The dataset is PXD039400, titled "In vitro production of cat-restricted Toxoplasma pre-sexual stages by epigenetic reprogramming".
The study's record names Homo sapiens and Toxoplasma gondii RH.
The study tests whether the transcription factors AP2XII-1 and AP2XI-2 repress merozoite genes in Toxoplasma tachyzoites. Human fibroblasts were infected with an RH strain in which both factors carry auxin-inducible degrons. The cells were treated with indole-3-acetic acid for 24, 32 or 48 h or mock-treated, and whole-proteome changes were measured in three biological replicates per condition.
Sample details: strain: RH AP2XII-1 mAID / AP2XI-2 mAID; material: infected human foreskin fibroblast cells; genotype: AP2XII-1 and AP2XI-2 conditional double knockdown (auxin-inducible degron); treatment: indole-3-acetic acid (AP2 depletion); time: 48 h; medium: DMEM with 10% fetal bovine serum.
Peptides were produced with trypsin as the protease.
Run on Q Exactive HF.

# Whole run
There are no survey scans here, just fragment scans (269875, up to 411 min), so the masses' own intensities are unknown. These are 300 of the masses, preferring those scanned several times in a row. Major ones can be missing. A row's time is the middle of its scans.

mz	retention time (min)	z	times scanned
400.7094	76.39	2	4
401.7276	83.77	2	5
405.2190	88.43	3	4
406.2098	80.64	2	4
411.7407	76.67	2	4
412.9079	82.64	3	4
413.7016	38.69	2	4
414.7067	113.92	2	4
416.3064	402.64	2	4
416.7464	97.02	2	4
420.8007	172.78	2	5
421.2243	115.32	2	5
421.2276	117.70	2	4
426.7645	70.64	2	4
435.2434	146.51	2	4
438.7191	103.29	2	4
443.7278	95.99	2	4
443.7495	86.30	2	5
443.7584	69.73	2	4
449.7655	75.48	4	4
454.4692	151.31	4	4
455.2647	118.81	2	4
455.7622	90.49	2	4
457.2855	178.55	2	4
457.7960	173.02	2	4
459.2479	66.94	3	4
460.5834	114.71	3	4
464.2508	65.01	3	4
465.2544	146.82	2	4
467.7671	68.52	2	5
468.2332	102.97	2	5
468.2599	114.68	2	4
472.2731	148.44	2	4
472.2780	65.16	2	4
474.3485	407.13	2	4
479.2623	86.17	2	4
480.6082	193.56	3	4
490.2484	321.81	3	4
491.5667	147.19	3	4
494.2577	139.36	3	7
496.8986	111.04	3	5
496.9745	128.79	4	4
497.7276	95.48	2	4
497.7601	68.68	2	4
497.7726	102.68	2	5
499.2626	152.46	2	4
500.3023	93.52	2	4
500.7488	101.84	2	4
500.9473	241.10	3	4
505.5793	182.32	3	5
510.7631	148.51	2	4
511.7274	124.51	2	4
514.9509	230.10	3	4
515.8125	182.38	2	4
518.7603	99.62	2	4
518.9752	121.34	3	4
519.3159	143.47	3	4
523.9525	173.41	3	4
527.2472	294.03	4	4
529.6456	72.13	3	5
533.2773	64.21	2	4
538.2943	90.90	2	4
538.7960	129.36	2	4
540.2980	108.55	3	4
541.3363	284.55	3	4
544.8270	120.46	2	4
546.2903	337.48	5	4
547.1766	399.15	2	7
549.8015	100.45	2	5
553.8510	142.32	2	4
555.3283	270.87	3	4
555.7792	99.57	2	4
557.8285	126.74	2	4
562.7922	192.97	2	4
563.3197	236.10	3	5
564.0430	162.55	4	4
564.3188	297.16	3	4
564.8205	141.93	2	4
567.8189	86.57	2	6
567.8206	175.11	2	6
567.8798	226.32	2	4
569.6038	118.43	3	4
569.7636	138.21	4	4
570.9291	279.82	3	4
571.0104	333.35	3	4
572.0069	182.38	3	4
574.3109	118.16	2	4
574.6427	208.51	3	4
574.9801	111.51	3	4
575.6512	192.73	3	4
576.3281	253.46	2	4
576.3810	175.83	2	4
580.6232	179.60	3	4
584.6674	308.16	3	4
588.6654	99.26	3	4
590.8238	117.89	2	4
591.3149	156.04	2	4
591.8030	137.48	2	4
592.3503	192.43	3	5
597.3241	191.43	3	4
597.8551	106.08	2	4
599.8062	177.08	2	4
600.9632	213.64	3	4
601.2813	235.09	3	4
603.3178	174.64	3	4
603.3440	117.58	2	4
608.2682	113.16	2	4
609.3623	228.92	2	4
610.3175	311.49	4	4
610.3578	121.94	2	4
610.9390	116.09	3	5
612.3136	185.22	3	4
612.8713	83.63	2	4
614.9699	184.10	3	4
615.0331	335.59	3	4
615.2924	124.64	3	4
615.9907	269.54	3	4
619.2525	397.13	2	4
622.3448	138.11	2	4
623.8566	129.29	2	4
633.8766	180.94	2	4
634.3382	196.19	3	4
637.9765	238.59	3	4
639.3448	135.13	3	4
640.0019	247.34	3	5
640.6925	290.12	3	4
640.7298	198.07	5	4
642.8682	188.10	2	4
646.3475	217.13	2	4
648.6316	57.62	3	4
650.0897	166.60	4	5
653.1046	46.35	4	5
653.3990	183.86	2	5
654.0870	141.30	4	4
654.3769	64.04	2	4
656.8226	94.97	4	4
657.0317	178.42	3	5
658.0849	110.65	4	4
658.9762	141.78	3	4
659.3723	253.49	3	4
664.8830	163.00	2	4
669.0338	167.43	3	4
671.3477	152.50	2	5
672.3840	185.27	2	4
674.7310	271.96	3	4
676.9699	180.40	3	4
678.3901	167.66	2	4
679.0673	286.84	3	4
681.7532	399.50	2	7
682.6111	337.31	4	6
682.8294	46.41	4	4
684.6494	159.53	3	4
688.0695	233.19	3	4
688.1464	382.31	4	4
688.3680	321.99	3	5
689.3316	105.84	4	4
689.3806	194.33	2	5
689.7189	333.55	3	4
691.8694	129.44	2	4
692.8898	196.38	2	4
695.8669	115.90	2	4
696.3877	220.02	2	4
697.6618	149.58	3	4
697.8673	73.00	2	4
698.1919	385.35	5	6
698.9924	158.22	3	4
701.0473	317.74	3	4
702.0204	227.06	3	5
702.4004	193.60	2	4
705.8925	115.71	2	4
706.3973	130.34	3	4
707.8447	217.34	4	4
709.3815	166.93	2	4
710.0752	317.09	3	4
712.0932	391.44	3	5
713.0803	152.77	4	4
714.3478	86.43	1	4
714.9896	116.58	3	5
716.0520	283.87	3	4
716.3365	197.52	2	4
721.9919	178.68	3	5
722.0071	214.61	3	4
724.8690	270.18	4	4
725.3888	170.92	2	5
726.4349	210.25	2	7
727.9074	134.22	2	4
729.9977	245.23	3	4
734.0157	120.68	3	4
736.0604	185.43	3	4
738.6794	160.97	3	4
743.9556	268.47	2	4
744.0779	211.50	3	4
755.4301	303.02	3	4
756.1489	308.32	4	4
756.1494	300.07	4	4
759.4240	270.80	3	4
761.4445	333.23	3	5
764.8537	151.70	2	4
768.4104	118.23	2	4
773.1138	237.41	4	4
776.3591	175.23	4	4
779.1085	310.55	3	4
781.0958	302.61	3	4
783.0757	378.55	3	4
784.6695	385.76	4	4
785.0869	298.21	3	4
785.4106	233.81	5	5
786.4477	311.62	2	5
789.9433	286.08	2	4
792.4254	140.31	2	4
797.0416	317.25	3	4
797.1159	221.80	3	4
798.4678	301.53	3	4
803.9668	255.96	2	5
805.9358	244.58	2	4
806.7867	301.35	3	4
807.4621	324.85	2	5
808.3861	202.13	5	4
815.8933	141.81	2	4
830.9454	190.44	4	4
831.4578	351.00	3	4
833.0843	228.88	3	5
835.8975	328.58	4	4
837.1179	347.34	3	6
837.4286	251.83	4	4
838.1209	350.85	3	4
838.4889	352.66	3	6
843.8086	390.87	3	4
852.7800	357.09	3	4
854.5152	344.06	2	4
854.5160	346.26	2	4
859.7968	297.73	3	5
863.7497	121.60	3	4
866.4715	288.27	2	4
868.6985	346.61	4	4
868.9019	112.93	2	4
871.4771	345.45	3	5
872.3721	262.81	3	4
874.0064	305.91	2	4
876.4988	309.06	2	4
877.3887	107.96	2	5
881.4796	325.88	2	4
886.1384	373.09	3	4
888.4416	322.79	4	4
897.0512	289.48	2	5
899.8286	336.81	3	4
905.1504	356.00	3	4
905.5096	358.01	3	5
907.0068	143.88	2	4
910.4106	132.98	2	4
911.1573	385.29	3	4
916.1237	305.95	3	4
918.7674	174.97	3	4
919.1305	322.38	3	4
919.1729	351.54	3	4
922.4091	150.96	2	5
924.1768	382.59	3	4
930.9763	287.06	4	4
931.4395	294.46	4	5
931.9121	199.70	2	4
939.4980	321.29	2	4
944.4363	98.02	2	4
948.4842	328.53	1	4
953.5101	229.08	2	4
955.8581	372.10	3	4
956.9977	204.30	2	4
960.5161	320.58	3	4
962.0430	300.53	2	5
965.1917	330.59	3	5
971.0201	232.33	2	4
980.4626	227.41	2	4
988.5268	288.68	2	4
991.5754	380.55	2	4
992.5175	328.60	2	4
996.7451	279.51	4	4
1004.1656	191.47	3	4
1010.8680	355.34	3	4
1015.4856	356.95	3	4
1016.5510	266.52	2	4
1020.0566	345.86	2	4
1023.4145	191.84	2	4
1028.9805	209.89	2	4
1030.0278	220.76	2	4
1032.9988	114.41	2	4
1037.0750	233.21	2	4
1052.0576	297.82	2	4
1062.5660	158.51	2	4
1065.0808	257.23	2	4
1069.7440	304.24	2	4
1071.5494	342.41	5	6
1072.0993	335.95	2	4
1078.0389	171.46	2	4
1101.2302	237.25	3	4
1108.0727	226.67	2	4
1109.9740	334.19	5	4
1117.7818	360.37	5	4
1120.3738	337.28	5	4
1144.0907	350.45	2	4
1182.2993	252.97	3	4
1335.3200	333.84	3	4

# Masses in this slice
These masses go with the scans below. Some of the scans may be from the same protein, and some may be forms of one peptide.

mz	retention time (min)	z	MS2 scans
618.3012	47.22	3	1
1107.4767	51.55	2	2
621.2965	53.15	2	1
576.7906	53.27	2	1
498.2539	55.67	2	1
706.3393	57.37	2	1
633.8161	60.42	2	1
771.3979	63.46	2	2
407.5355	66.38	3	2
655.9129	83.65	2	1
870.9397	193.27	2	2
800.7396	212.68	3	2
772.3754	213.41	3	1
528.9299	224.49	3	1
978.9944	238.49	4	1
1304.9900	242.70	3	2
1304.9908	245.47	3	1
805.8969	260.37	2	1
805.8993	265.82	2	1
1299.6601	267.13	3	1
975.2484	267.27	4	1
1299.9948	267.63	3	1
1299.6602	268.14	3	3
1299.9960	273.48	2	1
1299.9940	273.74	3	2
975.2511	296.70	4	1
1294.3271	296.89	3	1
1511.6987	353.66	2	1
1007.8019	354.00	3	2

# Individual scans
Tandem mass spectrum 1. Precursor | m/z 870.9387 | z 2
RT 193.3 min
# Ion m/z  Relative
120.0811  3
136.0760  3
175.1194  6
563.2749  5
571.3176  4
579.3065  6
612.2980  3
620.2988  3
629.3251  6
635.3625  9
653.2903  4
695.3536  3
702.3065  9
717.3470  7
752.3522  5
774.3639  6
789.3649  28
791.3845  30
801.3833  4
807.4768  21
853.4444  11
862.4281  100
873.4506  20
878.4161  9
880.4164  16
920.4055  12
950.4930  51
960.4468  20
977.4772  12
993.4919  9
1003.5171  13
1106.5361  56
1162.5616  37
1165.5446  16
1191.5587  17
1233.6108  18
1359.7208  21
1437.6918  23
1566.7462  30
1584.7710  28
Ion assignments: 120.08 imm F, 175.12 y1, 579.31 b5, 635.36 y5, 774.36 b7-NH3, 791.38 b7, 862.43 p-NH3 2+, 878.42 b8, 950.49 y8, 960.45 b9-NH3, 977.48 b9, 1106.54 b10, 1162.56 y10, 1233.61 y11, 1437.69 b13, 1566.75 b14, 1584.77 y14
Plausible peptides:
- RFGFAPDSVELFAER [99%]
Source protein: 40S ribosomal protein S3 (TGVEG_232300, A0A125YYN8, Toxoplasma gondii)

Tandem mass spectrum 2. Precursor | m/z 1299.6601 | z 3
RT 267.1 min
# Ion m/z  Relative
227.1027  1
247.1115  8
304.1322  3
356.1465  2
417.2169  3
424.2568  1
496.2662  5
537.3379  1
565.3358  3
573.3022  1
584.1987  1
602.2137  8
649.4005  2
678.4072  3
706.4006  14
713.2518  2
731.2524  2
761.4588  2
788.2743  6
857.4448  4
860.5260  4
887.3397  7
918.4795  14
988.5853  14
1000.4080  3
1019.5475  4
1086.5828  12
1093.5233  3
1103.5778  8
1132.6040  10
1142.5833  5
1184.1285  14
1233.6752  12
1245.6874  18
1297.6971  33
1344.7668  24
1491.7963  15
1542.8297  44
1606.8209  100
Ion assignments: 227.10 internal-PE, 247.11 y2, 304.13 y3, 356.15 internal-PEE, 417.22 y4, 424.26 internal-PVVQ, 496.27 b5, 565.34 internal-PKPEI, 573.30 y6, 602.21 internal-PEEMD, 678.41 a7, 706.40 b7, 731.25 internal-PEEMDE, 918.48 b9, 1132.60 b11, 1184.13 b22 2+, 1233.68 b23 2+, 1245.69 b12, 1297.70 b24 2+, 1344.77 b13, 1491.80 b14, 1542.83 b15-CH4SO, 1606.82 b15
Plausible peptides:
- RGPANPLPDTIIVM(+15.99)DPKPEIPVVQPEEMDEGVLGPM [90%]
Source protein: 40S ribosomal protein S3 (TGVEG_232300, A0A125YYN8, Toxoplasma gondii)

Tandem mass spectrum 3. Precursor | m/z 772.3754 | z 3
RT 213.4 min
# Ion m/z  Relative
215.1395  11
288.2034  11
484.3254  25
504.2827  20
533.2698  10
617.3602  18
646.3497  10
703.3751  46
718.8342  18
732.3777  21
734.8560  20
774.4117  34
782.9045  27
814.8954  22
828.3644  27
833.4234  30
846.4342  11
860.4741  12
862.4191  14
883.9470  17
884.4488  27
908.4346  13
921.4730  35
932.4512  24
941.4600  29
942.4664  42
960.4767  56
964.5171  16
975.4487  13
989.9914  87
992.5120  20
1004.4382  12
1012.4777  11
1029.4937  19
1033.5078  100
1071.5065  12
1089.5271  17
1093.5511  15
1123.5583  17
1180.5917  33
Ion assignments: 288.20 y2, 484.33 y4, 814.90 y14 2+, 964.52 y8, 1004.44 b8-H2O, 1093.55 y9, 1180.59 y10
Plausible peptides:
- QC(+57.02)VIWYGDLSEDDHLPVIR [90%]
Source protein: Uncharacterized protein (BN1205_038640, A0A0F7UUL1, Toxoplasma gondii)

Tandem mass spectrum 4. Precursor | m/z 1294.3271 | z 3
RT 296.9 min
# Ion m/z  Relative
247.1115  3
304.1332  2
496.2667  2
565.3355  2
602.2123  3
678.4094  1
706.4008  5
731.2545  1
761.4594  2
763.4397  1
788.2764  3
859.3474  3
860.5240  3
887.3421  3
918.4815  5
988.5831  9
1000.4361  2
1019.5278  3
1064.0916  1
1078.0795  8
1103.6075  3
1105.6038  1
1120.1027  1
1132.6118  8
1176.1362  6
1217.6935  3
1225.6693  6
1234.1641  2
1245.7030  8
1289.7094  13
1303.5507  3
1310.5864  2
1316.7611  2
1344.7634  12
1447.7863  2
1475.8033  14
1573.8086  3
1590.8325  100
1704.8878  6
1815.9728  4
Compared with scan 2, the neutral mass is about 16.00 Da lighter. The peaks in common include that scan's b5, b7, b9, b11, b12, b13, y2 and y3. Shifted by that mass, divided by the ion's charge: scan 2's b14 to 1475.80, b15 to 1590.83, b22 2+ to 1176.14, b23 2+ to 1225.67, b24 2+ to 1289.71.
Ion assignments: 247.11 y2, 304.13 y3, 496.27 b5, 565.34 internal-PKPEI, 602.21 internal-PEEMD, 678.41 a7, 706.40 b7, 731.25 internal-PEEMDE, 918.48 b9, 1019.53 b10, 1078.08 b20 2+, 1132.61 b11, 1176.14 b22 2+, 1217.69 a12, 1225.67 b23 2+, 1245.70 b12, 1289.71 b24 2+, 1303.55 y12, 1316.76 a13, 1344.76 b13, 1475.80 b14, 1573.81 b15-NH3, 1590.83 b15, 1815.97 b17
Plausible peptides:
- RGPANPLPDTIIVMDPKPEIPVVQPEEMDEGVLGPM [90%]
Source protein: 40S ribosomal protein S3 (TGVEG_232300, A0A125YYN8, Toxoplasma gondii)

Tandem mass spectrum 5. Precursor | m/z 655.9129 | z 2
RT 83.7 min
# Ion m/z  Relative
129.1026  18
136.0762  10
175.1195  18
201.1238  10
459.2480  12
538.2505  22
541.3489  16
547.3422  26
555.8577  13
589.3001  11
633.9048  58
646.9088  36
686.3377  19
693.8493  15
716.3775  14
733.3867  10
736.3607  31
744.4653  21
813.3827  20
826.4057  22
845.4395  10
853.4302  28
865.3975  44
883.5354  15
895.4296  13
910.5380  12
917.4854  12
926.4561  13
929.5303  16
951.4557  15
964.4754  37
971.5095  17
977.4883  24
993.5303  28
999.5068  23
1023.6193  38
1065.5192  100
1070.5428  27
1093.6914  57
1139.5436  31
Ion assignments: 175.12 y1, 201.12 b2, 547.34 y9-NH3 2+, 555.86 y9 2+, 646.91 p-H2O 2+, 744.47 y6, 883.54 y7-NH3, 910.54 b8, 1023.62 b9
Plausible peptides:
- VTPIRTEIIIR [80%]
Source protein: 40S ribosomal protein S3 (TGVEG_232300, A0A125YYN8, Toxoplasma gondii), if the peptide is right
Looks chimeric with: M(+15.99)VTVEFADEVR, 2+, precursor 656.32. Ions: 589.30 y5, 736.36 y6, 964.48 y8, 1065.52 y9

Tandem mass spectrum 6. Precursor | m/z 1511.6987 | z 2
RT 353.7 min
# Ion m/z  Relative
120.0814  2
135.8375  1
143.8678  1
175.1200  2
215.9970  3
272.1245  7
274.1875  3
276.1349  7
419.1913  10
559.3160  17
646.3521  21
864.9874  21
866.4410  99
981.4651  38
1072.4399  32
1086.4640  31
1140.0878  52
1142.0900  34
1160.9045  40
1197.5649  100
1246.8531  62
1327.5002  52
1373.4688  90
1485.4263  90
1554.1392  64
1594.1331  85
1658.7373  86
Ion assignments: 120.08 imm F, 175.12 y1, 272.12 b3, 274.19 y2, 419.19 b4, 559.32 y5, 646.35 y6, 866.44 y8, 981.47 y9, 1658.74 y15
Plausible peptides:
- DGVFQAELNEFLSC(+57.02)TLSEDGYSGVEVR with an M+1 precursor [80%]
- DGVFQAELN(+0.98)EFLSC(+57.02)TLSEDGYSGVEVR [5%]
The extra dalton could be deamidation or an isotope peak.
Source protein: 40S ribosomal protein S3 (TGVEG_232300, A0A125YYN8, Toxoplasma gondii)

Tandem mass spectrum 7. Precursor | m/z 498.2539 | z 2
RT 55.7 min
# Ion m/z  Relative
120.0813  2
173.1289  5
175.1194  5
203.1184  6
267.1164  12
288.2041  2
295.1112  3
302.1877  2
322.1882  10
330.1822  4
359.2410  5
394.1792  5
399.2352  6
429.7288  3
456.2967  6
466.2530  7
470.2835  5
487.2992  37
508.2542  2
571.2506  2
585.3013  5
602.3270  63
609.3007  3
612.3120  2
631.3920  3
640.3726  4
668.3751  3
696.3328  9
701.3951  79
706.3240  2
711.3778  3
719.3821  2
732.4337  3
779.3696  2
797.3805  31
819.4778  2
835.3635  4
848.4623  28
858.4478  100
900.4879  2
Ion assignments: 120.08 imm F, 175.12 y1, 267.12 a2, 288.20 y2, 295.11 b2, 330.18 b3-CH4SO, 359.24 y3, 394.18 b3, 466.25 p-CH4SO 2+, 487.30 y4, 585.30 y5-NH3, 602.33 y5, 701.40 y6, 848.46 y7
Plausible peptides:
- M(+15.99)FVDQAIR [99%]
Source protein: 40S ribosomal protein S3 (TGVEG_232300, A0A125YYN8, Toxoplasma gondii)

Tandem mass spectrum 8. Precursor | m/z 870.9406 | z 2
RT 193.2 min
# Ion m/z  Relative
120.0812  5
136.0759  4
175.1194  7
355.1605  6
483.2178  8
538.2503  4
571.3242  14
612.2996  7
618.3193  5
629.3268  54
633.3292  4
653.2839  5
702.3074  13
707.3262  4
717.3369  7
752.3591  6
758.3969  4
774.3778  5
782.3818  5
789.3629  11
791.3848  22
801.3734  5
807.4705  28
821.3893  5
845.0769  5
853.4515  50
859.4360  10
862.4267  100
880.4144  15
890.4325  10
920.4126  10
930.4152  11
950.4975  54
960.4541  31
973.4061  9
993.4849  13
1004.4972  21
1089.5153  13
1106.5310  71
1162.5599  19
Same precursor as scan 1 and at about the same time. Recurring here: scan 1's b7, b10, y1 and y8.
Ion assignments: 120.08 imm F, 175.12 y1, 791.38 b7, 862.43 p-NH3 2+, 950.50 y8, 960.45 b9-NH3, 1106.53 b10
Plausible peptides:
- RFGFAPDSVELFAER [90%]
Source protein: 40S ribosomal protein S3 (TGVEG_232300, A0A125YYN8, Toxoplasma gondii)

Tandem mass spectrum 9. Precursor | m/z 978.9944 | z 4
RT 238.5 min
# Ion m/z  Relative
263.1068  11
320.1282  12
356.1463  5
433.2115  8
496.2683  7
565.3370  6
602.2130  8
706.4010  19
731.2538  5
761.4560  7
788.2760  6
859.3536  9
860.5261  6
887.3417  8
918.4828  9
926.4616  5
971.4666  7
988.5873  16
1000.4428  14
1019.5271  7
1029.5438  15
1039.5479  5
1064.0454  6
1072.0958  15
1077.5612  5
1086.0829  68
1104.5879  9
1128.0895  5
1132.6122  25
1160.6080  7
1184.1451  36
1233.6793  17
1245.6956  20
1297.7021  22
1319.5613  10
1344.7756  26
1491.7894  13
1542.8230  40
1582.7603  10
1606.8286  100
Relative to scan 2, the neutral mass is about 15.99 Da heavier. Shared peaks include scan 2's b11, b12, b13, b14, b15, b22 2+, b23 2+ and b24 2+. Shifted by that mass: that scan's y2 to 263.11, y3 to 320.13, y4 to 433.21.
Ion assignments: 263.11 y2, 320.13 y3, 356.15 internal-PEE, 433.21 y4, 496.27 b5, 565.34 internal-PKPEI, 602.21 internal-PEEMD, 706.40 b7, 731.25 internal-PEEMDE, 918.48 b9, 1019.53 b10, 1029.54 b19 2+, 1077.56 b20-NH3 2+, 1086.08 b20 2+, 1132.61 b11, 1184.15 b22 2+, 1233.68 b23 2+, 1245.70 b12, 1297.70 b24 2+, 1319.56 y12, 1344.78 b13, 1491.79 b14, 1542.82 b15-CH4SO, 1606.83 b15
Plausible peptides:
- RGPANPLPDTIIVM(+15.99)DPKPEIPVVQPEEMDEGVLGPM(+15.99) [90%]
Source protein: 40S ribosomal protein S3 (TGVEG_232300, A0A125YYN8, Toxoplasma gondii)

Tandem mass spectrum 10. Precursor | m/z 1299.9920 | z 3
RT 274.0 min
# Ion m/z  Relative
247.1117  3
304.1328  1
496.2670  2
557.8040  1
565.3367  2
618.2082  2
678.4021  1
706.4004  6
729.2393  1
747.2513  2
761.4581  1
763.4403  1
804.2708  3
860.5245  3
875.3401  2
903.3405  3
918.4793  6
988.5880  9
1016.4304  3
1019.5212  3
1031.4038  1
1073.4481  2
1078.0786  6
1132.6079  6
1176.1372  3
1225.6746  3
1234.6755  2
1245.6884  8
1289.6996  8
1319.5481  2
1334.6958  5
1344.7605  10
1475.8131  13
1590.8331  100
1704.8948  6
Ion assignments: 247.11 y2, 304.13 y3, 496.27 b5, 557.80 b11-H2O 2+, 565.34 internal-PKPEI, 618.21 internal-PEEM(+15.99)D, 678.40 a7, 706.40 b7, 747.25 internal-PEEM(+15.99)DE, 918.48 b9, 1019.52 b10, 1078.08 b20 2+, 1132.61 b11, 1176.14 b22 2+, 1225.67 b23 2+, 1245.69 b12, 1289.70 b24 2+, 1319.55 y12, 1344.76 b13, 1475.81 b14, 1590.83 b15
Plausible peptides:
- RGPANPLPDTIIVMDPKPEIPVVQPEEM(+15.99)DEGVLGPM with an M+1 precursor [85%]
Source protein: 40S ribosomal protein S3 (TGVEG_232300, A0A125YYN8, Toxoplasma gondii)

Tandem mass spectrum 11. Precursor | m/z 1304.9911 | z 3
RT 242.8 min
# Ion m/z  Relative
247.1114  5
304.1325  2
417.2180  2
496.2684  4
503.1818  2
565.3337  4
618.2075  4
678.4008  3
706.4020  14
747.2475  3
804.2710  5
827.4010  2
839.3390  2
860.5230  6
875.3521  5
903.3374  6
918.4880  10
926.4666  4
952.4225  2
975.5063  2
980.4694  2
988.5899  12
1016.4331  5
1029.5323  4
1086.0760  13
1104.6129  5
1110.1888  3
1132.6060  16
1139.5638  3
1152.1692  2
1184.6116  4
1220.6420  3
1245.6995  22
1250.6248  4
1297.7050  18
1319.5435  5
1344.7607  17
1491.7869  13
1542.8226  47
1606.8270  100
Same neutral mass as scan 9, in a different charge state, but 4 min later. A modification may sit on another residue here, which would move the fragments between the two sites. Shared peaks include that scan's b12, b13, b14, b15, b19 2+, b20 2+, b24 2+ and y12.
Ion assignments: 247.11 y2, 304.13 y3, 417.22 y4, 496.27 b5, 503.18 internal-PEEM(+15.99), 565.33 internal-PKPEI, 618.21 internal-PEEM(+15.99)D, 678.40 a7, 706.40 b7, 747.25 internal-PEEM(+15.99)DE, 918.49 b9, 1029.53 b19 2+, 1086.08 b20 2+, 1104.61 a11, 1132.61 b11, 1245.70 b12, 1297.71 b24 2+, 1319.54 y12, 1344.76 b13, 1491.79 b14, 1542.82 b15-CH4SO, 1606.83 b15
Plausible peptides:
- RGPANPLPDTIIVM(+15.99)DPKPEIPVVQPEEM(+15.99)DEGVLGPM [90%]
Source protein: 40S ribosomal protein S3 (TGVEG_232300, A0A125YYN8, Toxoplasma gondii)

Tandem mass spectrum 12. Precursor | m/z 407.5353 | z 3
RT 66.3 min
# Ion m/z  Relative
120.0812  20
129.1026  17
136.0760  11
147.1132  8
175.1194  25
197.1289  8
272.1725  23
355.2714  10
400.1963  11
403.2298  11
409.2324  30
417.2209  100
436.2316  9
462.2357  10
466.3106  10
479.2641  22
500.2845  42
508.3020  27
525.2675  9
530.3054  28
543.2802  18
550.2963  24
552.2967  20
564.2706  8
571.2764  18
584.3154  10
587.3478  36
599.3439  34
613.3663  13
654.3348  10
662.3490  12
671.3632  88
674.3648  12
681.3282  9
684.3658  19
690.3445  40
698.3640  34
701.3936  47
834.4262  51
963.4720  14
Ion assignments: 136.08 imm Y, 175.12 y1, 272.17 y2, 400.20 internal-YVH, 409.23 y3, 508.30 y4, 654.33 y5-NH3, 671.36 y5, 834.43 y6, 963.47 y7
Plausible peptides:
- AWEYYVHPR [99%]
Source protein: Uncharacterized protein (BN1205_038640, A0A0F7UUL1, Toxoplasma gondii)
Looks chimeric with: KLLEDAANFAK, 3+, precursor 407.23. Ions: 147.11 y1, 355.27 b3, 479.26 y4, 550.30 y5, 599.34 b5

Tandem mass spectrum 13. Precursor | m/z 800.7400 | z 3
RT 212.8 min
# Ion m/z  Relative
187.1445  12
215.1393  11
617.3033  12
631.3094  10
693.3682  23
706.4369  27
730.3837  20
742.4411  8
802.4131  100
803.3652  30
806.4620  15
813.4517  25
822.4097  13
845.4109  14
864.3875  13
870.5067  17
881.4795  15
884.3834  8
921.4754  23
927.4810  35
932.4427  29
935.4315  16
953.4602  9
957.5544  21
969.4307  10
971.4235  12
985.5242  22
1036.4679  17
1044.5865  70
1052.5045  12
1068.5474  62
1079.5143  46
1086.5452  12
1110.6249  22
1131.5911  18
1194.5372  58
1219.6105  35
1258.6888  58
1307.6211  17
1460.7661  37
Ion assignments: 187.14 a2, 215.14 b2, 742.44 y6, 985.52 y8, 1219.61 y10
Plausible peptides:
- TLVFLYADEESFNELQEKPK [60%]
Source protein: Uncharacterized protein (BN1205_038640, A0A0F7UUL1, Toxoplasma gondii), if the peptide is right

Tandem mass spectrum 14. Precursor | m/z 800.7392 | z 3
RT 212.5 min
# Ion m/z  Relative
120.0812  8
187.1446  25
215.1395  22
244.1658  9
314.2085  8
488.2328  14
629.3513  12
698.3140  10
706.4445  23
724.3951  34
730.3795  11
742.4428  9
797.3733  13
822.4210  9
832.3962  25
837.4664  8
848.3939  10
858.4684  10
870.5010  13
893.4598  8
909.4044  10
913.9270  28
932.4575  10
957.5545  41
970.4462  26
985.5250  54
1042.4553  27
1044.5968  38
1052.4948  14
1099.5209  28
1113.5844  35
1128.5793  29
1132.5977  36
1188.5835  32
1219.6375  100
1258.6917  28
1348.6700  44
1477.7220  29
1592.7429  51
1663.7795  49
Ion assignments: 120.08 imm F, 187.14 a2, 215.14 b2, 244.17 y2, 314.21 b3, 629.35 y5, 742.44 y6, 832.40 y14 2+, 913.93 y15 2+, 985.53 y8, 1132.60 y9, 1219.64 y10, 1348.67 y11, 1477.72 y12, 1592.74 y13, 1663.78 y14
Plausible peptides:
- TLVFLYADEESFNELQEKPK [99%]
Source protein: Uncharacterized protein (BN1205_038640, A0A0F7UUL1, Toxoplasma gondii)

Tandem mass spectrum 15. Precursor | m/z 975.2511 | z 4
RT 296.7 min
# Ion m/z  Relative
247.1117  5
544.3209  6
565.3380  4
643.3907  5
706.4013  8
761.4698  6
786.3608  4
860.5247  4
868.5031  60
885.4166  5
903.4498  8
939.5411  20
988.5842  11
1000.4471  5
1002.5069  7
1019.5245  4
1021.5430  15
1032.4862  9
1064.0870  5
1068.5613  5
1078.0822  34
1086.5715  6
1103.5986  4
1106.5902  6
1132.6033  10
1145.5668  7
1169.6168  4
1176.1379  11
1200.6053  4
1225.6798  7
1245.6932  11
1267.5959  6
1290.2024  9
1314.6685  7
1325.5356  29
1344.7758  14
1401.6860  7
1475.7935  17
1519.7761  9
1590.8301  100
Ion assignments: 247.11 y2, 565.34 internal-PKPEI, 706.40 b7, 1002.51 b10-NH3, 1019.52 b10, 1021.54 b19 2+, 1078.08 b20 2+, 1132.60 b11, 1145.57 y21-NH3 2+, 1176.14 b22 2+, 1225.68 b23 2+, 1245.69 b12, 1344.78 b13, 1475.79 b14, 1590.83 b15
Plausible peptides:
- RGPANPLPDTIIVMDPKPEIPVVQPEEM(+15.99)DEGVLGPM with an M+1 precursor [80%]
- RGPANPLPDTIIVMDPKPEIPVVQ(+0.98)PEEM(+15.99)DEGVLGPM [5%]
The extra dalton could be deamidation or an isotope peak.
Source protein: 40S ribosomal protein S3 (TGVEG_232300, A0A125YYN8, Toxoplasma gondii)

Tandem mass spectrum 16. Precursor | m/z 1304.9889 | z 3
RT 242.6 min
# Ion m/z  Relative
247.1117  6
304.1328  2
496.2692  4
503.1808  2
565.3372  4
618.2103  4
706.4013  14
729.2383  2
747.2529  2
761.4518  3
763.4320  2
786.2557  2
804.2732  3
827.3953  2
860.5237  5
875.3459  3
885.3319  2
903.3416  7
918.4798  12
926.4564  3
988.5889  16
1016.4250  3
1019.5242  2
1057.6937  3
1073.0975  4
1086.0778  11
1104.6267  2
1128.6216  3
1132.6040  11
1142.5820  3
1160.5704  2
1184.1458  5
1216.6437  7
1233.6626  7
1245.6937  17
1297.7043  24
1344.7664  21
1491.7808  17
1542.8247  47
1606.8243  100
The same neutral mass as scan 9, in a different charge state, but 4 min later. A modification may sit on another residue here, which would move the fragments between the two sites. Shared peaks include scan 9's b12, b13, b14, b15, b20 2+, b22 2+, b23 2+ and b24 2+.
Ion assignments: 247.11 y2, 304.13 y3, 496.27 b5, 503.18 internal-PEEM(+15.99), 565.34 internal-PKPEI, 618.21 internal-PEEM(+15.99)D, 706.40 b7, 747.25 internal-PEEM(+15.99)DE, 918.48 b9, 1019.52 b10, 1086.08 b20 2+, 1132.60 b11, 1184.15 b22 2+, 1233.66 b23 2+, 1245.69 b12, 1297.70 b24 2+, 1344.77 b13, 1491.78 b14, 1542.82 b15-CH4SO, 1606.82 b15
Plausible peptides:
- RGPANPLPDTIIVM(+15.99)DPKPEIPVVQPEEM(+15.99)DEGVLGPM [90%]
Source protein: 40S ribosomal protein S3 (TGVEG_232300, A0A125YYN8, Toxoplasma gondii)

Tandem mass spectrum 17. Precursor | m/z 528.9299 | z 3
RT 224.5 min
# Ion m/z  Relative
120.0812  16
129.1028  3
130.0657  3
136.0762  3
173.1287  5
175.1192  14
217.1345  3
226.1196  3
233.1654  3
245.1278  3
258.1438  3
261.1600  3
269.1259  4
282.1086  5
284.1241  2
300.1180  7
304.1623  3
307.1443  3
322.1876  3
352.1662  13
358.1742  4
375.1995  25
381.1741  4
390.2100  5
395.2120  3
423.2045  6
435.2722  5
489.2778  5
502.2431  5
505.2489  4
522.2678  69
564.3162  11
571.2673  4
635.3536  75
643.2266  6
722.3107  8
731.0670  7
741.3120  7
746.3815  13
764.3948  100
Against scan 1, this peptide measures about 156.09 Da lighter. Shared peaks include scan 1's y1 and y5. Moved by the same mass: that scan's b5 to 423.20 (b4 here), b8 to 722.31 (b7 here).
Ion assignments: 120.08 imm F, 175.12 y1, 233.17 internal-LF-CO, 261.16 internal-LF, 282.11 internal-PDS-H2O, 284.12 internal-APD, 300.12 internal-PDS, 304.16 y2, 352.17 b3, 358.17 y3-NH3, 375.20 y3, 423.20 b4, 502.24 b5-H2O, 522.27 y4, 635.35 y5, 722.31 b7, 746.38 y6-H2O, 764.39 y6
Plausible peptides:
- FGFAPDSVELFAER [99%]
Source protein: 40S ribosomal protein S3 (TGVEG_232300, A0A125YYN8, Toxoplasma gondii)

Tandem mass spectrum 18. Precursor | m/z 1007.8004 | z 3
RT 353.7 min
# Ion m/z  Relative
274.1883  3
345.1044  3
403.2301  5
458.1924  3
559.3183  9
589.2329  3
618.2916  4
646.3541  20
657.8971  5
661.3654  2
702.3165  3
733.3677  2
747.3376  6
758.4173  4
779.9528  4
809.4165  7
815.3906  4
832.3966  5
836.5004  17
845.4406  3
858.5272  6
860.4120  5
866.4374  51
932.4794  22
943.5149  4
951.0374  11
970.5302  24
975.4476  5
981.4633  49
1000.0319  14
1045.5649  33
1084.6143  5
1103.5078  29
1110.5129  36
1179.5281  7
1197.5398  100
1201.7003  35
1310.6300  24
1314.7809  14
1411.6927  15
Ion assignments: 274.19 y2, 403.23 y3, 559.32 y5, 618.29 b6, 646.35 y6, 747.34 b7, 809.42 y7, 860.41 b8, 866.44 y8, 981.46 y9, 1103.51 b10, 1110.51 y10, 1179.53 y11-H2O, 1197.54 y11, 1310.63 y12, 1411.69 y13
Plausible peptides:
- DGVFQAELNEFLSC(+57.02)TLSEDGYSGVEVR [99%]
Source protein: 40S ribosomal protein S3 (TGVEG_232300, A0A125YYN8, Toxoplasma gondii)

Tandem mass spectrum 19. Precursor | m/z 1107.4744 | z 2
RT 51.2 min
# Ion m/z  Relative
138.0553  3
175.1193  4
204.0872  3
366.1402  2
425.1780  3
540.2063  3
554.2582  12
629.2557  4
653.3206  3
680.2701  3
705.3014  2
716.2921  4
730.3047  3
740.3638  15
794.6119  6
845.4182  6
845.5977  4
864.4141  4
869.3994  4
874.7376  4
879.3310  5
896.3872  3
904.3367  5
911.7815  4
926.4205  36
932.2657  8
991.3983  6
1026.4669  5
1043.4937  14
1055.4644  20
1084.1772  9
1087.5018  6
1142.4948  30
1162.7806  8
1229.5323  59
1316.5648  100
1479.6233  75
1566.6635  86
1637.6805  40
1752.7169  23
Ion assignments: 175.12 y1, 554.26 y4, 629.26 b8-H2O, 653.32 y5, 716.29 b9-H2O, 740.36 y6, 869.40 y7, 926.42 y8, 1055.46 y9, 1142.49 y10, 1229.53 y11, 1316.56 y12, 1479.62 y13, 1566.66 y14, 1637.68 y15, 1752.72 y16
Plausible peptides:
- GGSTGTDASYSSSEGESVYTDR with an M+1 precursor [90%]
Source protein: Uncharacterized protein (BN1205_038640, A0A0F7UUL1, Toxoplasma gondii)

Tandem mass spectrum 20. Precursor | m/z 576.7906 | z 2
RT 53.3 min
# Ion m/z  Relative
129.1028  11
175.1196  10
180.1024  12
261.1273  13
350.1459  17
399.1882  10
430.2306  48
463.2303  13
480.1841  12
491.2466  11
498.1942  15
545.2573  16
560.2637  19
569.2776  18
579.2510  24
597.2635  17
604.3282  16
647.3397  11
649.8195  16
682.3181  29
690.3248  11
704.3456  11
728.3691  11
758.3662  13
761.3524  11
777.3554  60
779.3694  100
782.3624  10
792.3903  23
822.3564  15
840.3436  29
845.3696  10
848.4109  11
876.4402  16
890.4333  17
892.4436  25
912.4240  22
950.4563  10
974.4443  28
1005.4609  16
Ion assignments: 129.10 y1-H2O, 261.13 b2, 350.15 internal-PHD, 430.23 y4, 463.23 internal-LPHD, 545.26 y5, 682.32 y6, 761.35 y7-H2O, 779.37 y7
Plausible peptides:
- IM(+15.99)LPHDPEGK [99%]
Source protein: 40S ribosomal protein S3 (TGVEG_232300, A0A125YYN8, Toxoplasma gondii)

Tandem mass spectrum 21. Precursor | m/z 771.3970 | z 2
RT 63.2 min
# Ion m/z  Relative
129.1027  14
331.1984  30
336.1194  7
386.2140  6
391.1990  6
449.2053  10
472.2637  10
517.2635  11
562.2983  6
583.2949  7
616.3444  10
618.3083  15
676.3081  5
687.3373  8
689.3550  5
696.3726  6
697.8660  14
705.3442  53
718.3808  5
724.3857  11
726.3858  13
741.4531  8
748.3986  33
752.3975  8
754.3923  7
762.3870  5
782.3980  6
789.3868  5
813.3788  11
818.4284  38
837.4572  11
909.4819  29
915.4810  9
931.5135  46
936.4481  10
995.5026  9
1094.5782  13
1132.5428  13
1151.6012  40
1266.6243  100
Ion assignments: 129.10 y1-H2O, 331.20 y3, 336.12 internal-DGY, 391.20 b3, 449.21 internal-DGYL, 517.26 y5, 618.31 y6, 687.34 y7-H2O, 689.36 y13-NH3 2+, 697.87 y13 2+, 705.34 y7, 762.39 p-H2O 2+, 818.43 y8, 837.46 b7, 931.51 y9, 1094.58 y10, 1151.60 y11, 1266.62 y12
Plausible peptides:
- FKDGYLISTGEPSK [99%]
Source protein: 40S ribosomal protein S3 (TGVEG_232300, A0A125YYN8, Toxoplasma gondii)

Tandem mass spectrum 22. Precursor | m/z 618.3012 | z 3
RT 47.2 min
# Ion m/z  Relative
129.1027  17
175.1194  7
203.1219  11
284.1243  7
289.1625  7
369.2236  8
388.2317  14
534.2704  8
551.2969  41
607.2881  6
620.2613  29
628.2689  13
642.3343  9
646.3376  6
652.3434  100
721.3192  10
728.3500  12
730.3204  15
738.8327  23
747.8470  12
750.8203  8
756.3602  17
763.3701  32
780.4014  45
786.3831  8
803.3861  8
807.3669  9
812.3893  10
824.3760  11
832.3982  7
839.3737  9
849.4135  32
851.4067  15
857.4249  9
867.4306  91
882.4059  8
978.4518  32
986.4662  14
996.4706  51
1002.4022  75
Ion assignments: 175.12 y1, 203.12 a2, 284.12 internal-PGE, 289.16 y2, 388.23 y3, 534.27 y4-NH3, 551.30 y4, 642.33 b6, 652.34 y5, 747.85 y13 2+, 763.37 y6-NH3, 780.40 y6, 803.39 y14-NH3 2+, 857.42 b8, 867.43 y7, 986.47 b9, 996.47 y8
Plausible peptides:
- MVKPGESQESQTYVNR [99%]
Source protein: Uncharacterized protein (BN1205_038640, A0A0F7UUL1, Toxoplasma gondii)

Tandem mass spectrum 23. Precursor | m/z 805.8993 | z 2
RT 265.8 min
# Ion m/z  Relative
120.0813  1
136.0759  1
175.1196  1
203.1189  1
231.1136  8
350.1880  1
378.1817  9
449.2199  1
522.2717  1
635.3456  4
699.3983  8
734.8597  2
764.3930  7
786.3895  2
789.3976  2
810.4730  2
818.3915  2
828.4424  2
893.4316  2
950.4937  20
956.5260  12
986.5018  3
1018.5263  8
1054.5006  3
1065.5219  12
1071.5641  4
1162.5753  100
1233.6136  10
Relative to scan 17, this peptide measures about 26.02 Da heavier. Shared peaks include that scan's y1, y4, y5 and y6. Moved by the same mass: scan 17's b3 to 378.18, b4 to 449.22.
Ion assignments: 120.08 imm F, 175.12 y1, 203.12 a2, 231.11 b2, 350.19 a3, 378.18 b3, 449.22 b4, 522.27 y4, 635.35 y5, 764.39 y6, 950.49 y8, 1065.52 y9, 1162.58 y10, 1233.61 y11
Plausible peptides:
- (+26.02)-FGFAPDSVELFAER [85%]
Source protein: 40S ribosomal protein S3 (TGVEG_232300, A0A125YYN8, Toxoplasma gondii)

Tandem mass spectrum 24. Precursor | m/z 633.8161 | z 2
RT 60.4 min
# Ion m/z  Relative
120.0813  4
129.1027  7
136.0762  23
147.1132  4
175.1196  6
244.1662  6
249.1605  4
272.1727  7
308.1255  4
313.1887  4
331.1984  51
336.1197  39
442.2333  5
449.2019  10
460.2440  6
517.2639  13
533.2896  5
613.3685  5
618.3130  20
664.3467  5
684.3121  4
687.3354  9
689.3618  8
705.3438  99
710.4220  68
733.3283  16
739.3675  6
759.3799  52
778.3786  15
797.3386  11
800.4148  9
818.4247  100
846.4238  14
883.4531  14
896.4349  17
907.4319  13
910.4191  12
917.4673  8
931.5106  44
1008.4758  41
Relative to scan 21, this peptide measures about 275.16 Da lighter. The peaks in common include scan 21's y3, y5, y6, y7, y8 and y9.
Ion assignments: 129.10 y1-H2O, 136.08 imm Y, 147.11 y1, 308.13 a3, 313.19 y3-H2O, 331.20 y3, 336.12 b3, 442.23 y4-H2O, 449.20 b4, 460.24 y4, 517.26 y5, 618.31 y6, 687.34 y7-H2O, 705.34 y7, 800.41 y8-H2O, 818.42 y8, 931.51 y9
Plausible peptides:
- DGYLISTGEPSK [99%]
Source protein: 40S ribosomal protein S3 (TGVEG_232300, A0A125YYN8, Toxoplasma gondii)

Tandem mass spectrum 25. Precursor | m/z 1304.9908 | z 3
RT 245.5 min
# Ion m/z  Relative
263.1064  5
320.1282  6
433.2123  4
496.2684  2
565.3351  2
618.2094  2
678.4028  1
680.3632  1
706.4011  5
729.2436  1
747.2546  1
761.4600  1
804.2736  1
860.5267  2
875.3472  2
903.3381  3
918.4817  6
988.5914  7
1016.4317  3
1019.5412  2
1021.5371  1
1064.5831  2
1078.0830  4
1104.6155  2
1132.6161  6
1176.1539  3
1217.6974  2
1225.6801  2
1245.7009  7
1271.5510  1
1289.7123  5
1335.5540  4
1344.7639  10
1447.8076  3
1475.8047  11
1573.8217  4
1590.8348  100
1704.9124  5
Same precursor as scan 11, but 3 min later. A modification may sit on another residue here, which would move the fragments between the two sites. Recurring here: scan 11's b5, b7, b9, b11, b12 and b13.
Ion assignments: 263.11 y2, 320.13 y3, 433.21 y4, 496.27 b5, 565.34 internal-PKPEI, 618.21 internal-PEEM(+15.99)D, 678.40 a7, 706.40 b7, 747.25 internal-PEEM(+15.99)DE, 918.48 b9, 1019.54 b10, 1021.54 b19 2+, 1078.08 b20 2+, 1104.62 a11, 1132.62 b11, 1176.15 b22 2+, 1217.70 a12, 1225.68 b23 2+, 1245.70 b12, 1271.55 y12-CH4SO, 1289.71 b24 2+, 1335.55 y12, 1344.76 b13, 1447.81 a14, 1475.80 b14, 1573.82 b15-NH3, 1590.83 b15
Plausible peptides:
- RGPANPLPDTIIVMDPKPEIPVVQPEEM(+15.99)DEGVLGPM(+15.99) [90%]
Source protein: 40S ribosomal protein S3 (TGVEG_232300, A0A125YYN8, Toxoplasma gondii)

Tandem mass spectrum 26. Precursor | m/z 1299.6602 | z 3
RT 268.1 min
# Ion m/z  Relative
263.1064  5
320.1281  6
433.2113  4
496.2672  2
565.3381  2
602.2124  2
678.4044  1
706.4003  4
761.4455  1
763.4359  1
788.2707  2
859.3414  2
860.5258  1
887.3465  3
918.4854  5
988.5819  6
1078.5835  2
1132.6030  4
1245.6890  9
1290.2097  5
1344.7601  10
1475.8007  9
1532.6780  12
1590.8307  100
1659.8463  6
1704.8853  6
Same precursor as scan 2. A modification may sit on another residue here, which would move the fragments between the two sites. The peaks in common include scan 2's b5, b7, b9, b11, b12 and b13.
Ion assignments: 263.11 y2, 320.13 y3, 433.21 y4, 496.27 b5, 565.34 internal-PKPEI, 602.21 internal-PEEMD, 678.40 a7, 706.40 b7, 918.49 b9, 1132.60 b11, 1245.69 b12, 1344.76 b13, 1475.80 b14, 1590.83 b15
Plausible peptides:
- RGPANPLPDTIIVMDPKPEIPVVQPEEMDEGVLGPM(+15.99) [90%]
Source protein: 40S ribosomal protein S3 (TGVEG_232300, A0A125YYN8, Toxoplasma gondii)

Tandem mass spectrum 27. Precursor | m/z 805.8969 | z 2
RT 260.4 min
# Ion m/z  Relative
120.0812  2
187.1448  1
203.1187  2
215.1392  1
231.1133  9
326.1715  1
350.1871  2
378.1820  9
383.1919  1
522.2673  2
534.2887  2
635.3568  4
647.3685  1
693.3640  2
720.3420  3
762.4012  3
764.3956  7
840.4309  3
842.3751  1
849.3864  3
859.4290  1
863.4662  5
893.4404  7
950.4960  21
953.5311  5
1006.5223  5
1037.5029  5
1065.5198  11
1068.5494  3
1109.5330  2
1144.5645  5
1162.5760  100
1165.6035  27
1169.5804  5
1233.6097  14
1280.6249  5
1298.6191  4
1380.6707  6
Same precursor as scan 23, but 5 min earlier. Shared peaks include scan 23's b3, y4, y5, y6, y8, y9, y10 and y11.
Ion assignments: 120.08 imm F, 203.12 a2, 231.11 b2, 350.19 a3, 378.18 b3, 522.27 y4, 635.36 y5, 764.40 y6, 863.47 y7, 950.50 y8, 1065.52 y9, 1144.56 y10-H2O, 1162.58 y10, 1233.61 y11, 1380.67 y12
Plausible peptides:
- (+26.02)-FGFAPDSVELFAER [85%]
Source protein: 40S ribosomal protein S3 (TGVEG_232300, A0A125YYN8, Toxoplasma gondii)

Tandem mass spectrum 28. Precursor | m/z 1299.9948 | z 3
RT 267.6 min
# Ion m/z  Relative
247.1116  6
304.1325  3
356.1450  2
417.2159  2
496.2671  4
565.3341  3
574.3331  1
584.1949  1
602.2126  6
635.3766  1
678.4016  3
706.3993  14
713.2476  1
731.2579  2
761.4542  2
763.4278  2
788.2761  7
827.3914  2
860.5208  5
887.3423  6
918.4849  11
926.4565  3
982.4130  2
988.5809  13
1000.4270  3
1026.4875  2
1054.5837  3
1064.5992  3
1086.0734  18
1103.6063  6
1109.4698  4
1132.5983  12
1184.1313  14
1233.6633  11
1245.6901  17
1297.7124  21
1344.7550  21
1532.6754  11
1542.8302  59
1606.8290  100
Ion assignments: 247.11 y2, 304.13 y3, 356.15 internal-PEE, 417.22 y4, 496.27 b5, 565.33 internal-PKPEI, 602.21 internal-PEEMD, 635.38 internal-PEIPVV, 678.40 a7, 706.40 b7, 731.26 internal-PEEMDE, 918.48 b9, 1086.07 b20 2+, 1132.60 b11, 1184.13 b22 2+, 1233.66 b23 2+, 1245.69 b12, 1297.71 b24 2+, 1344.76 b13, 1542.83 b15-CH4SO, 1606.83 b15
Plausible peptides:
- RGPANPLPDTIIVM(+15.99)DPKPEIPVVQPEEMDEGVLGPM with an M+1 precursor [90%]
Source protein: 40S ribosomal protein S3 (TGVEG_232300, A0A125YYN8, Toxoplasma gondii)

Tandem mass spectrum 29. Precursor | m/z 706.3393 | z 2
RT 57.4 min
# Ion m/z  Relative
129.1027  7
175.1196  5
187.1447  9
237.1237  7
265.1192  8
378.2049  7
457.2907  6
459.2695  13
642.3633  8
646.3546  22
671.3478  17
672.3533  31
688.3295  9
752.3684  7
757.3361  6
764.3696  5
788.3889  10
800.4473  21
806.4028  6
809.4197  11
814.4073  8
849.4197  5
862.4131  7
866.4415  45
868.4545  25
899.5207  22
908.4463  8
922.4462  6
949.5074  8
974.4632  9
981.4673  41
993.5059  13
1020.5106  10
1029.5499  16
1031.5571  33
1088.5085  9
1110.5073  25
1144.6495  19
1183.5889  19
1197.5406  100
Relative to scan 18, this peptide measures about 1609.72 Da lighter. Shared peaks include that scan's y6, y7, y8, y9, y10 and y11.
Ion assignments: 175.12 y1, 187.14 a2, 646.35 y6, 809.42 y7, 849.42 y8-NH3, 866.44 y8, 981.47 y9, 1110.51 y10, 1197.54 y11
Plausible peptides:
- TLSEDGYSGVEVR [99%]
Source protein: 40S ribosomal protein S3 (TGVEG_232300, A0A125YYN8, Toxoplasma gondii)

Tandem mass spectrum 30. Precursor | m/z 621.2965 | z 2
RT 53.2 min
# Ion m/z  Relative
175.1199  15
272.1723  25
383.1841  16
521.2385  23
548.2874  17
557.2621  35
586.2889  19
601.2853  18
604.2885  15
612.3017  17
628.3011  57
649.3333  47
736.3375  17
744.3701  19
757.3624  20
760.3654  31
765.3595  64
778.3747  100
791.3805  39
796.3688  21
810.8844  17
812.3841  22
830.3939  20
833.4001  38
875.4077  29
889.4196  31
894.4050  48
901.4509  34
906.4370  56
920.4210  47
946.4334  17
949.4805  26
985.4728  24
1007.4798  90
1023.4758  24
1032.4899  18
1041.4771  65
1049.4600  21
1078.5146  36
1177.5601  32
Ion assignments: 175.12 y1, 272.17 y2, 548.29 y4, 649.33 y5, 760.37 y6-H2O, 778.37 y6, 889.42 y7-NH3, 906.44 y7, 1007.48 y8, 1049.46 b9-H2O, 1078.51 y9
Plausible peptides:
- YATQETFEPR [99%]
Source protein: Uncharacterized protein (BN1205_038640, A0A0F7UUL1, Toxoplasma gondii)

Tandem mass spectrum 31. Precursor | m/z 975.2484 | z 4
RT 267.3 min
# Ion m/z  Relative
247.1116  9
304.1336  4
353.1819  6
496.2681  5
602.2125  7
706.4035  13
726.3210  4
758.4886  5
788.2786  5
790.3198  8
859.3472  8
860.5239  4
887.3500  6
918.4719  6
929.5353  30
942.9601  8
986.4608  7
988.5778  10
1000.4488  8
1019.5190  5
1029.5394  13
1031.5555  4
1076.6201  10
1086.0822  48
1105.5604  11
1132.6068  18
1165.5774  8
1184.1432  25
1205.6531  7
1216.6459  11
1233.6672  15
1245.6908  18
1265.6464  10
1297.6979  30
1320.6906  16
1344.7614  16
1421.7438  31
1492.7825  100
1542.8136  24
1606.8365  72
Ion assignments: 247.11 y2, 304.13 y3, 496.27 b5, 602.21 internal-PEEMD, 706.40 b7, 918.47 b9, 1019.52 b10, 1029.54 b19 2+, 1086.08 b20 2+, 1132.61 b11, 1184.14 b22 2+, 1233.67 b23 2+, 1245.69 b12, 1297.70 b24 2+, 1344.76 b13, 1606.84 b15
Plausible peptides:
- RGPANPLPDTIIVM(+15.99)DPKPEIPVVQPEEMDEGVLGPM with an M+1 precursor [90%]
Source protein: 40S ribosomal protein S3 (TGVEG_232300, A0A125YYN8, Toxoplasma gondii)

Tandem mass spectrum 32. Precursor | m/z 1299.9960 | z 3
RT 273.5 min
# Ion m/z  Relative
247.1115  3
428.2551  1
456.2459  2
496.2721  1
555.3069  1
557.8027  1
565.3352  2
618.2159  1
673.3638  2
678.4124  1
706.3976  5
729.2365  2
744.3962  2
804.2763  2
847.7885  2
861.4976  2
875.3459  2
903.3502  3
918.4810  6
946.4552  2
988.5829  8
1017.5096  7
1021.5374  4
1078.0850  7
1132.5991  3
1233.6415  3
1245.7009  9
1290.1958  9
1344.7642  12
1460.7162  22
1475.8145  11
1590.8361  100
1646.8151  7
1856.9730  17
Ion assignments: 247.11 y2, 496.27 b5, 557.80 b11-H2O 2+, 565.34 internal-PKPEI, 706.40 b7, 918.48 b9, 1021.54 b19 2+, 1078.09 b20 2+, 1132.60 b11, 1245.70 b12, 1344.76 b13, 1475.81 b14, 1590.84 b15
Plausible peptides:
- RGPANPLPDTIIVMDPKPEIPVVQPEEM(+15.99)DEGVLGPM with an M+1 precursor [80%]
Source protein: 40S ribosomal protein S3 (TGVEG_232300, A0A125YYN8, Toxoplasma gondii), if the peptide is right

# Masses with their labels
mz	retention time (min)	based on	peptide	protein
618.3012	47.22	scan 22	MVKPGESQESQTYVNR	Uncharacterized protein (A0A0F7UUL1)
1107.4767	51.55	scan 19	GGSTGTDASYSSSEGESVYTDR with an M+1 precursor	Uncharacterized protein (A0A0F7UUL1)
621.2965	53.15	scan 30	YATQETFEPR	Uncharacterized protein (A0A0F7UUL1)
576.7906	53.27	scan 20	IM(+15.99)LPHDPEGK	40S ribosomal protein S3 (A0A125YYN8)
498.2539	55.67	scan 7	M(+15.99)FVDQAIR	40S ribosomal protein S3 (A0A125YYN8)
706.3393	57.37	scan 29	TLSEDGYSGVEVR	40S ribosomal protein S3 (A0A125YYN8)
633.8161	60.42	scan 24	DGYLISTGEPSK	40S ribosomal protein S3 (A0A125YYN8)
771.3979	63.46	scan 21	FKDGYLISTGEPSK	40S ribosomal protein S3 (A0A125YYN8)
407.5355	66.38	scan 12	AWEYYVHPR	Uncharacterized protein (A0A0F7UUL1)
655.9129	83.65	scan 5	VTPIRTEIIIR (uncertain)	40S ribosomal protein S3 (A0A125YYN8), if the peptide is right
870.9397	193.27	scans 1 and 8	RFGFAPDSVELFAER	40S ribosomal protein S3 (A0A125YYN8)
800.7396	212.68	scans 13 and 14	TLVFLYADEESFNELQEKPK	Uncharacterized protein (A0A0F7UUL1)
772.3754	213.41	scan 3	QC(+57.02)VIWYGDLSEDDHLPVIR	Uncharacterized protein (A0A0F7UUL1)
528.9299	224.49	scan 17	FGFAPDSVELFAER	40S ribosomal protein S3 (A0A125YYN8)
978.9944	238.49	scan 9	RGPANPLPDTIIVM(+15.99)DPKPEIPVVQPEEMDEGVLGPM(+15.99)	40S ribosomal protein S3 (A0A125YYN8)
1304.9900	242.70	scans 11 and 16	RGPANPLPDTIIVM(+15.99)DPKPEIPVVQPEEM(+15.99)DEGVLGPM	40S ribosomal protein S3 (A0A125YYN8)
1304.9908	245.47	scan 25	RGPANPLPDTIIVMDPKPEIPVVQPEEM(+15.99)DEGVLGPM(+15.99)	40S ribosomal protein S3 (A0A125YYN8)
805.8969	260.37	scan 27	(+26.02)-FGFAPDSVELFAER	40S ribosomal protein S3 (A0A125YYN8)
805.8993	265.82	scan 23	(+26.02)-FGFAPDSVELFAER	40S ribosomal protein S3 (A0A125YYN8)
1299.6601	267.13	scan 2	RGPANPLPDTIIVM(+15.99)DPKPEIPVVQPEEMDEGVLGPM	40S ribosomal protein S3 (A0A125YYN8)
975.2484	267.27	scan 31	RGPANPLPDTIIVM(+15.99)DPKPEIPVVQPEEMDEGVLGPM with an M+1 precursor	40S ribosomal protein S3 (A0A125YYN8)
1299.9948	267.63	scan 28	RGPANPLPDTIIVM(+15.99)DPKPEIPVVQPEEMDEGVLGPM with an M+1 precursor	40S ribosomal protein S3 (A0A125YYN8)
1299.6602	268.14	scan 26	RGPANPLPDTIIVMDPKPEIPVVQPEEMDEGVLGPM(+15.99)	40S ribosomal protein S3 (A0A125YYN8)
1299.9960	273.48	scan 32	RGPANPLPDTIIVMDPKPEIPVVQPEEM(+15.99)DEGVLGPM with an M+1 precursor (uncertain)	40S ribosomal protein S3 (A0A125YYN8), if the peptide is right
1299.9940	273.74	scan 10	RGPANPLPDTIIVMDPKPEIPVVQPEEM(+15.99)DEGVLGPM with an M+1 precursor	40S ribosomal protein S3 (A0A125YYN8)
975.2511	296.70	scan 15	RGPANPLPDTIIVMDPKPEIPVVQPEEM(+15.99)DEGVLGPM with an M+1 precursor (uncertain)	40S ribosomal protein S3 (A0A125YYN8)
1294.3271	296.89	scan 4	RGPANPLPDTIIVMDPKPEIPVVQPEEMDEGVLGPM	40S ribosomal protein S3 (A0A125YYN8)
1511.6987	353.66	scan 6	DGVFQAELNEFLSC(+57.02)TLSEDGYSGVEVR with an M+1 precursor (uncertain)	40S ribosomal protein S3 (A0A125YYN8)
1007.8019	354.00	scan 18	DGVFQAELNEFLSC(+57.02)TLSEDGYSGVEVR	40S ribosomal protein S3 (A0A125YYN8)

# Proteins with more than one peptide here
- Scans 1, 2, 4, 6, 7, 8, 9, 10, 11, 15, 16, 17, 18, 20, 21, 23, 24, 25, 26, 27, 28, 29 and 31: 9 peptides of 40S ribosomal protein S3 (TGVEG_232300, A0A125YYN8, Toxoplasma gondii). These scans cover residues 36-62, 98-112, 174-195 and 210-255 of its 255 residues. Scans 5 and 32 may belong here too.
- Scans 3, 12, 14, 19, 22 and 30: 6 peptides of Uncharacterized protein (BN1205_038640, A0A0F7UUL1, Toxoplasma gondii). These scans cover residues 32-63, 74-82 and 117-171 of its 193 residues. Scan 13 may belong here too.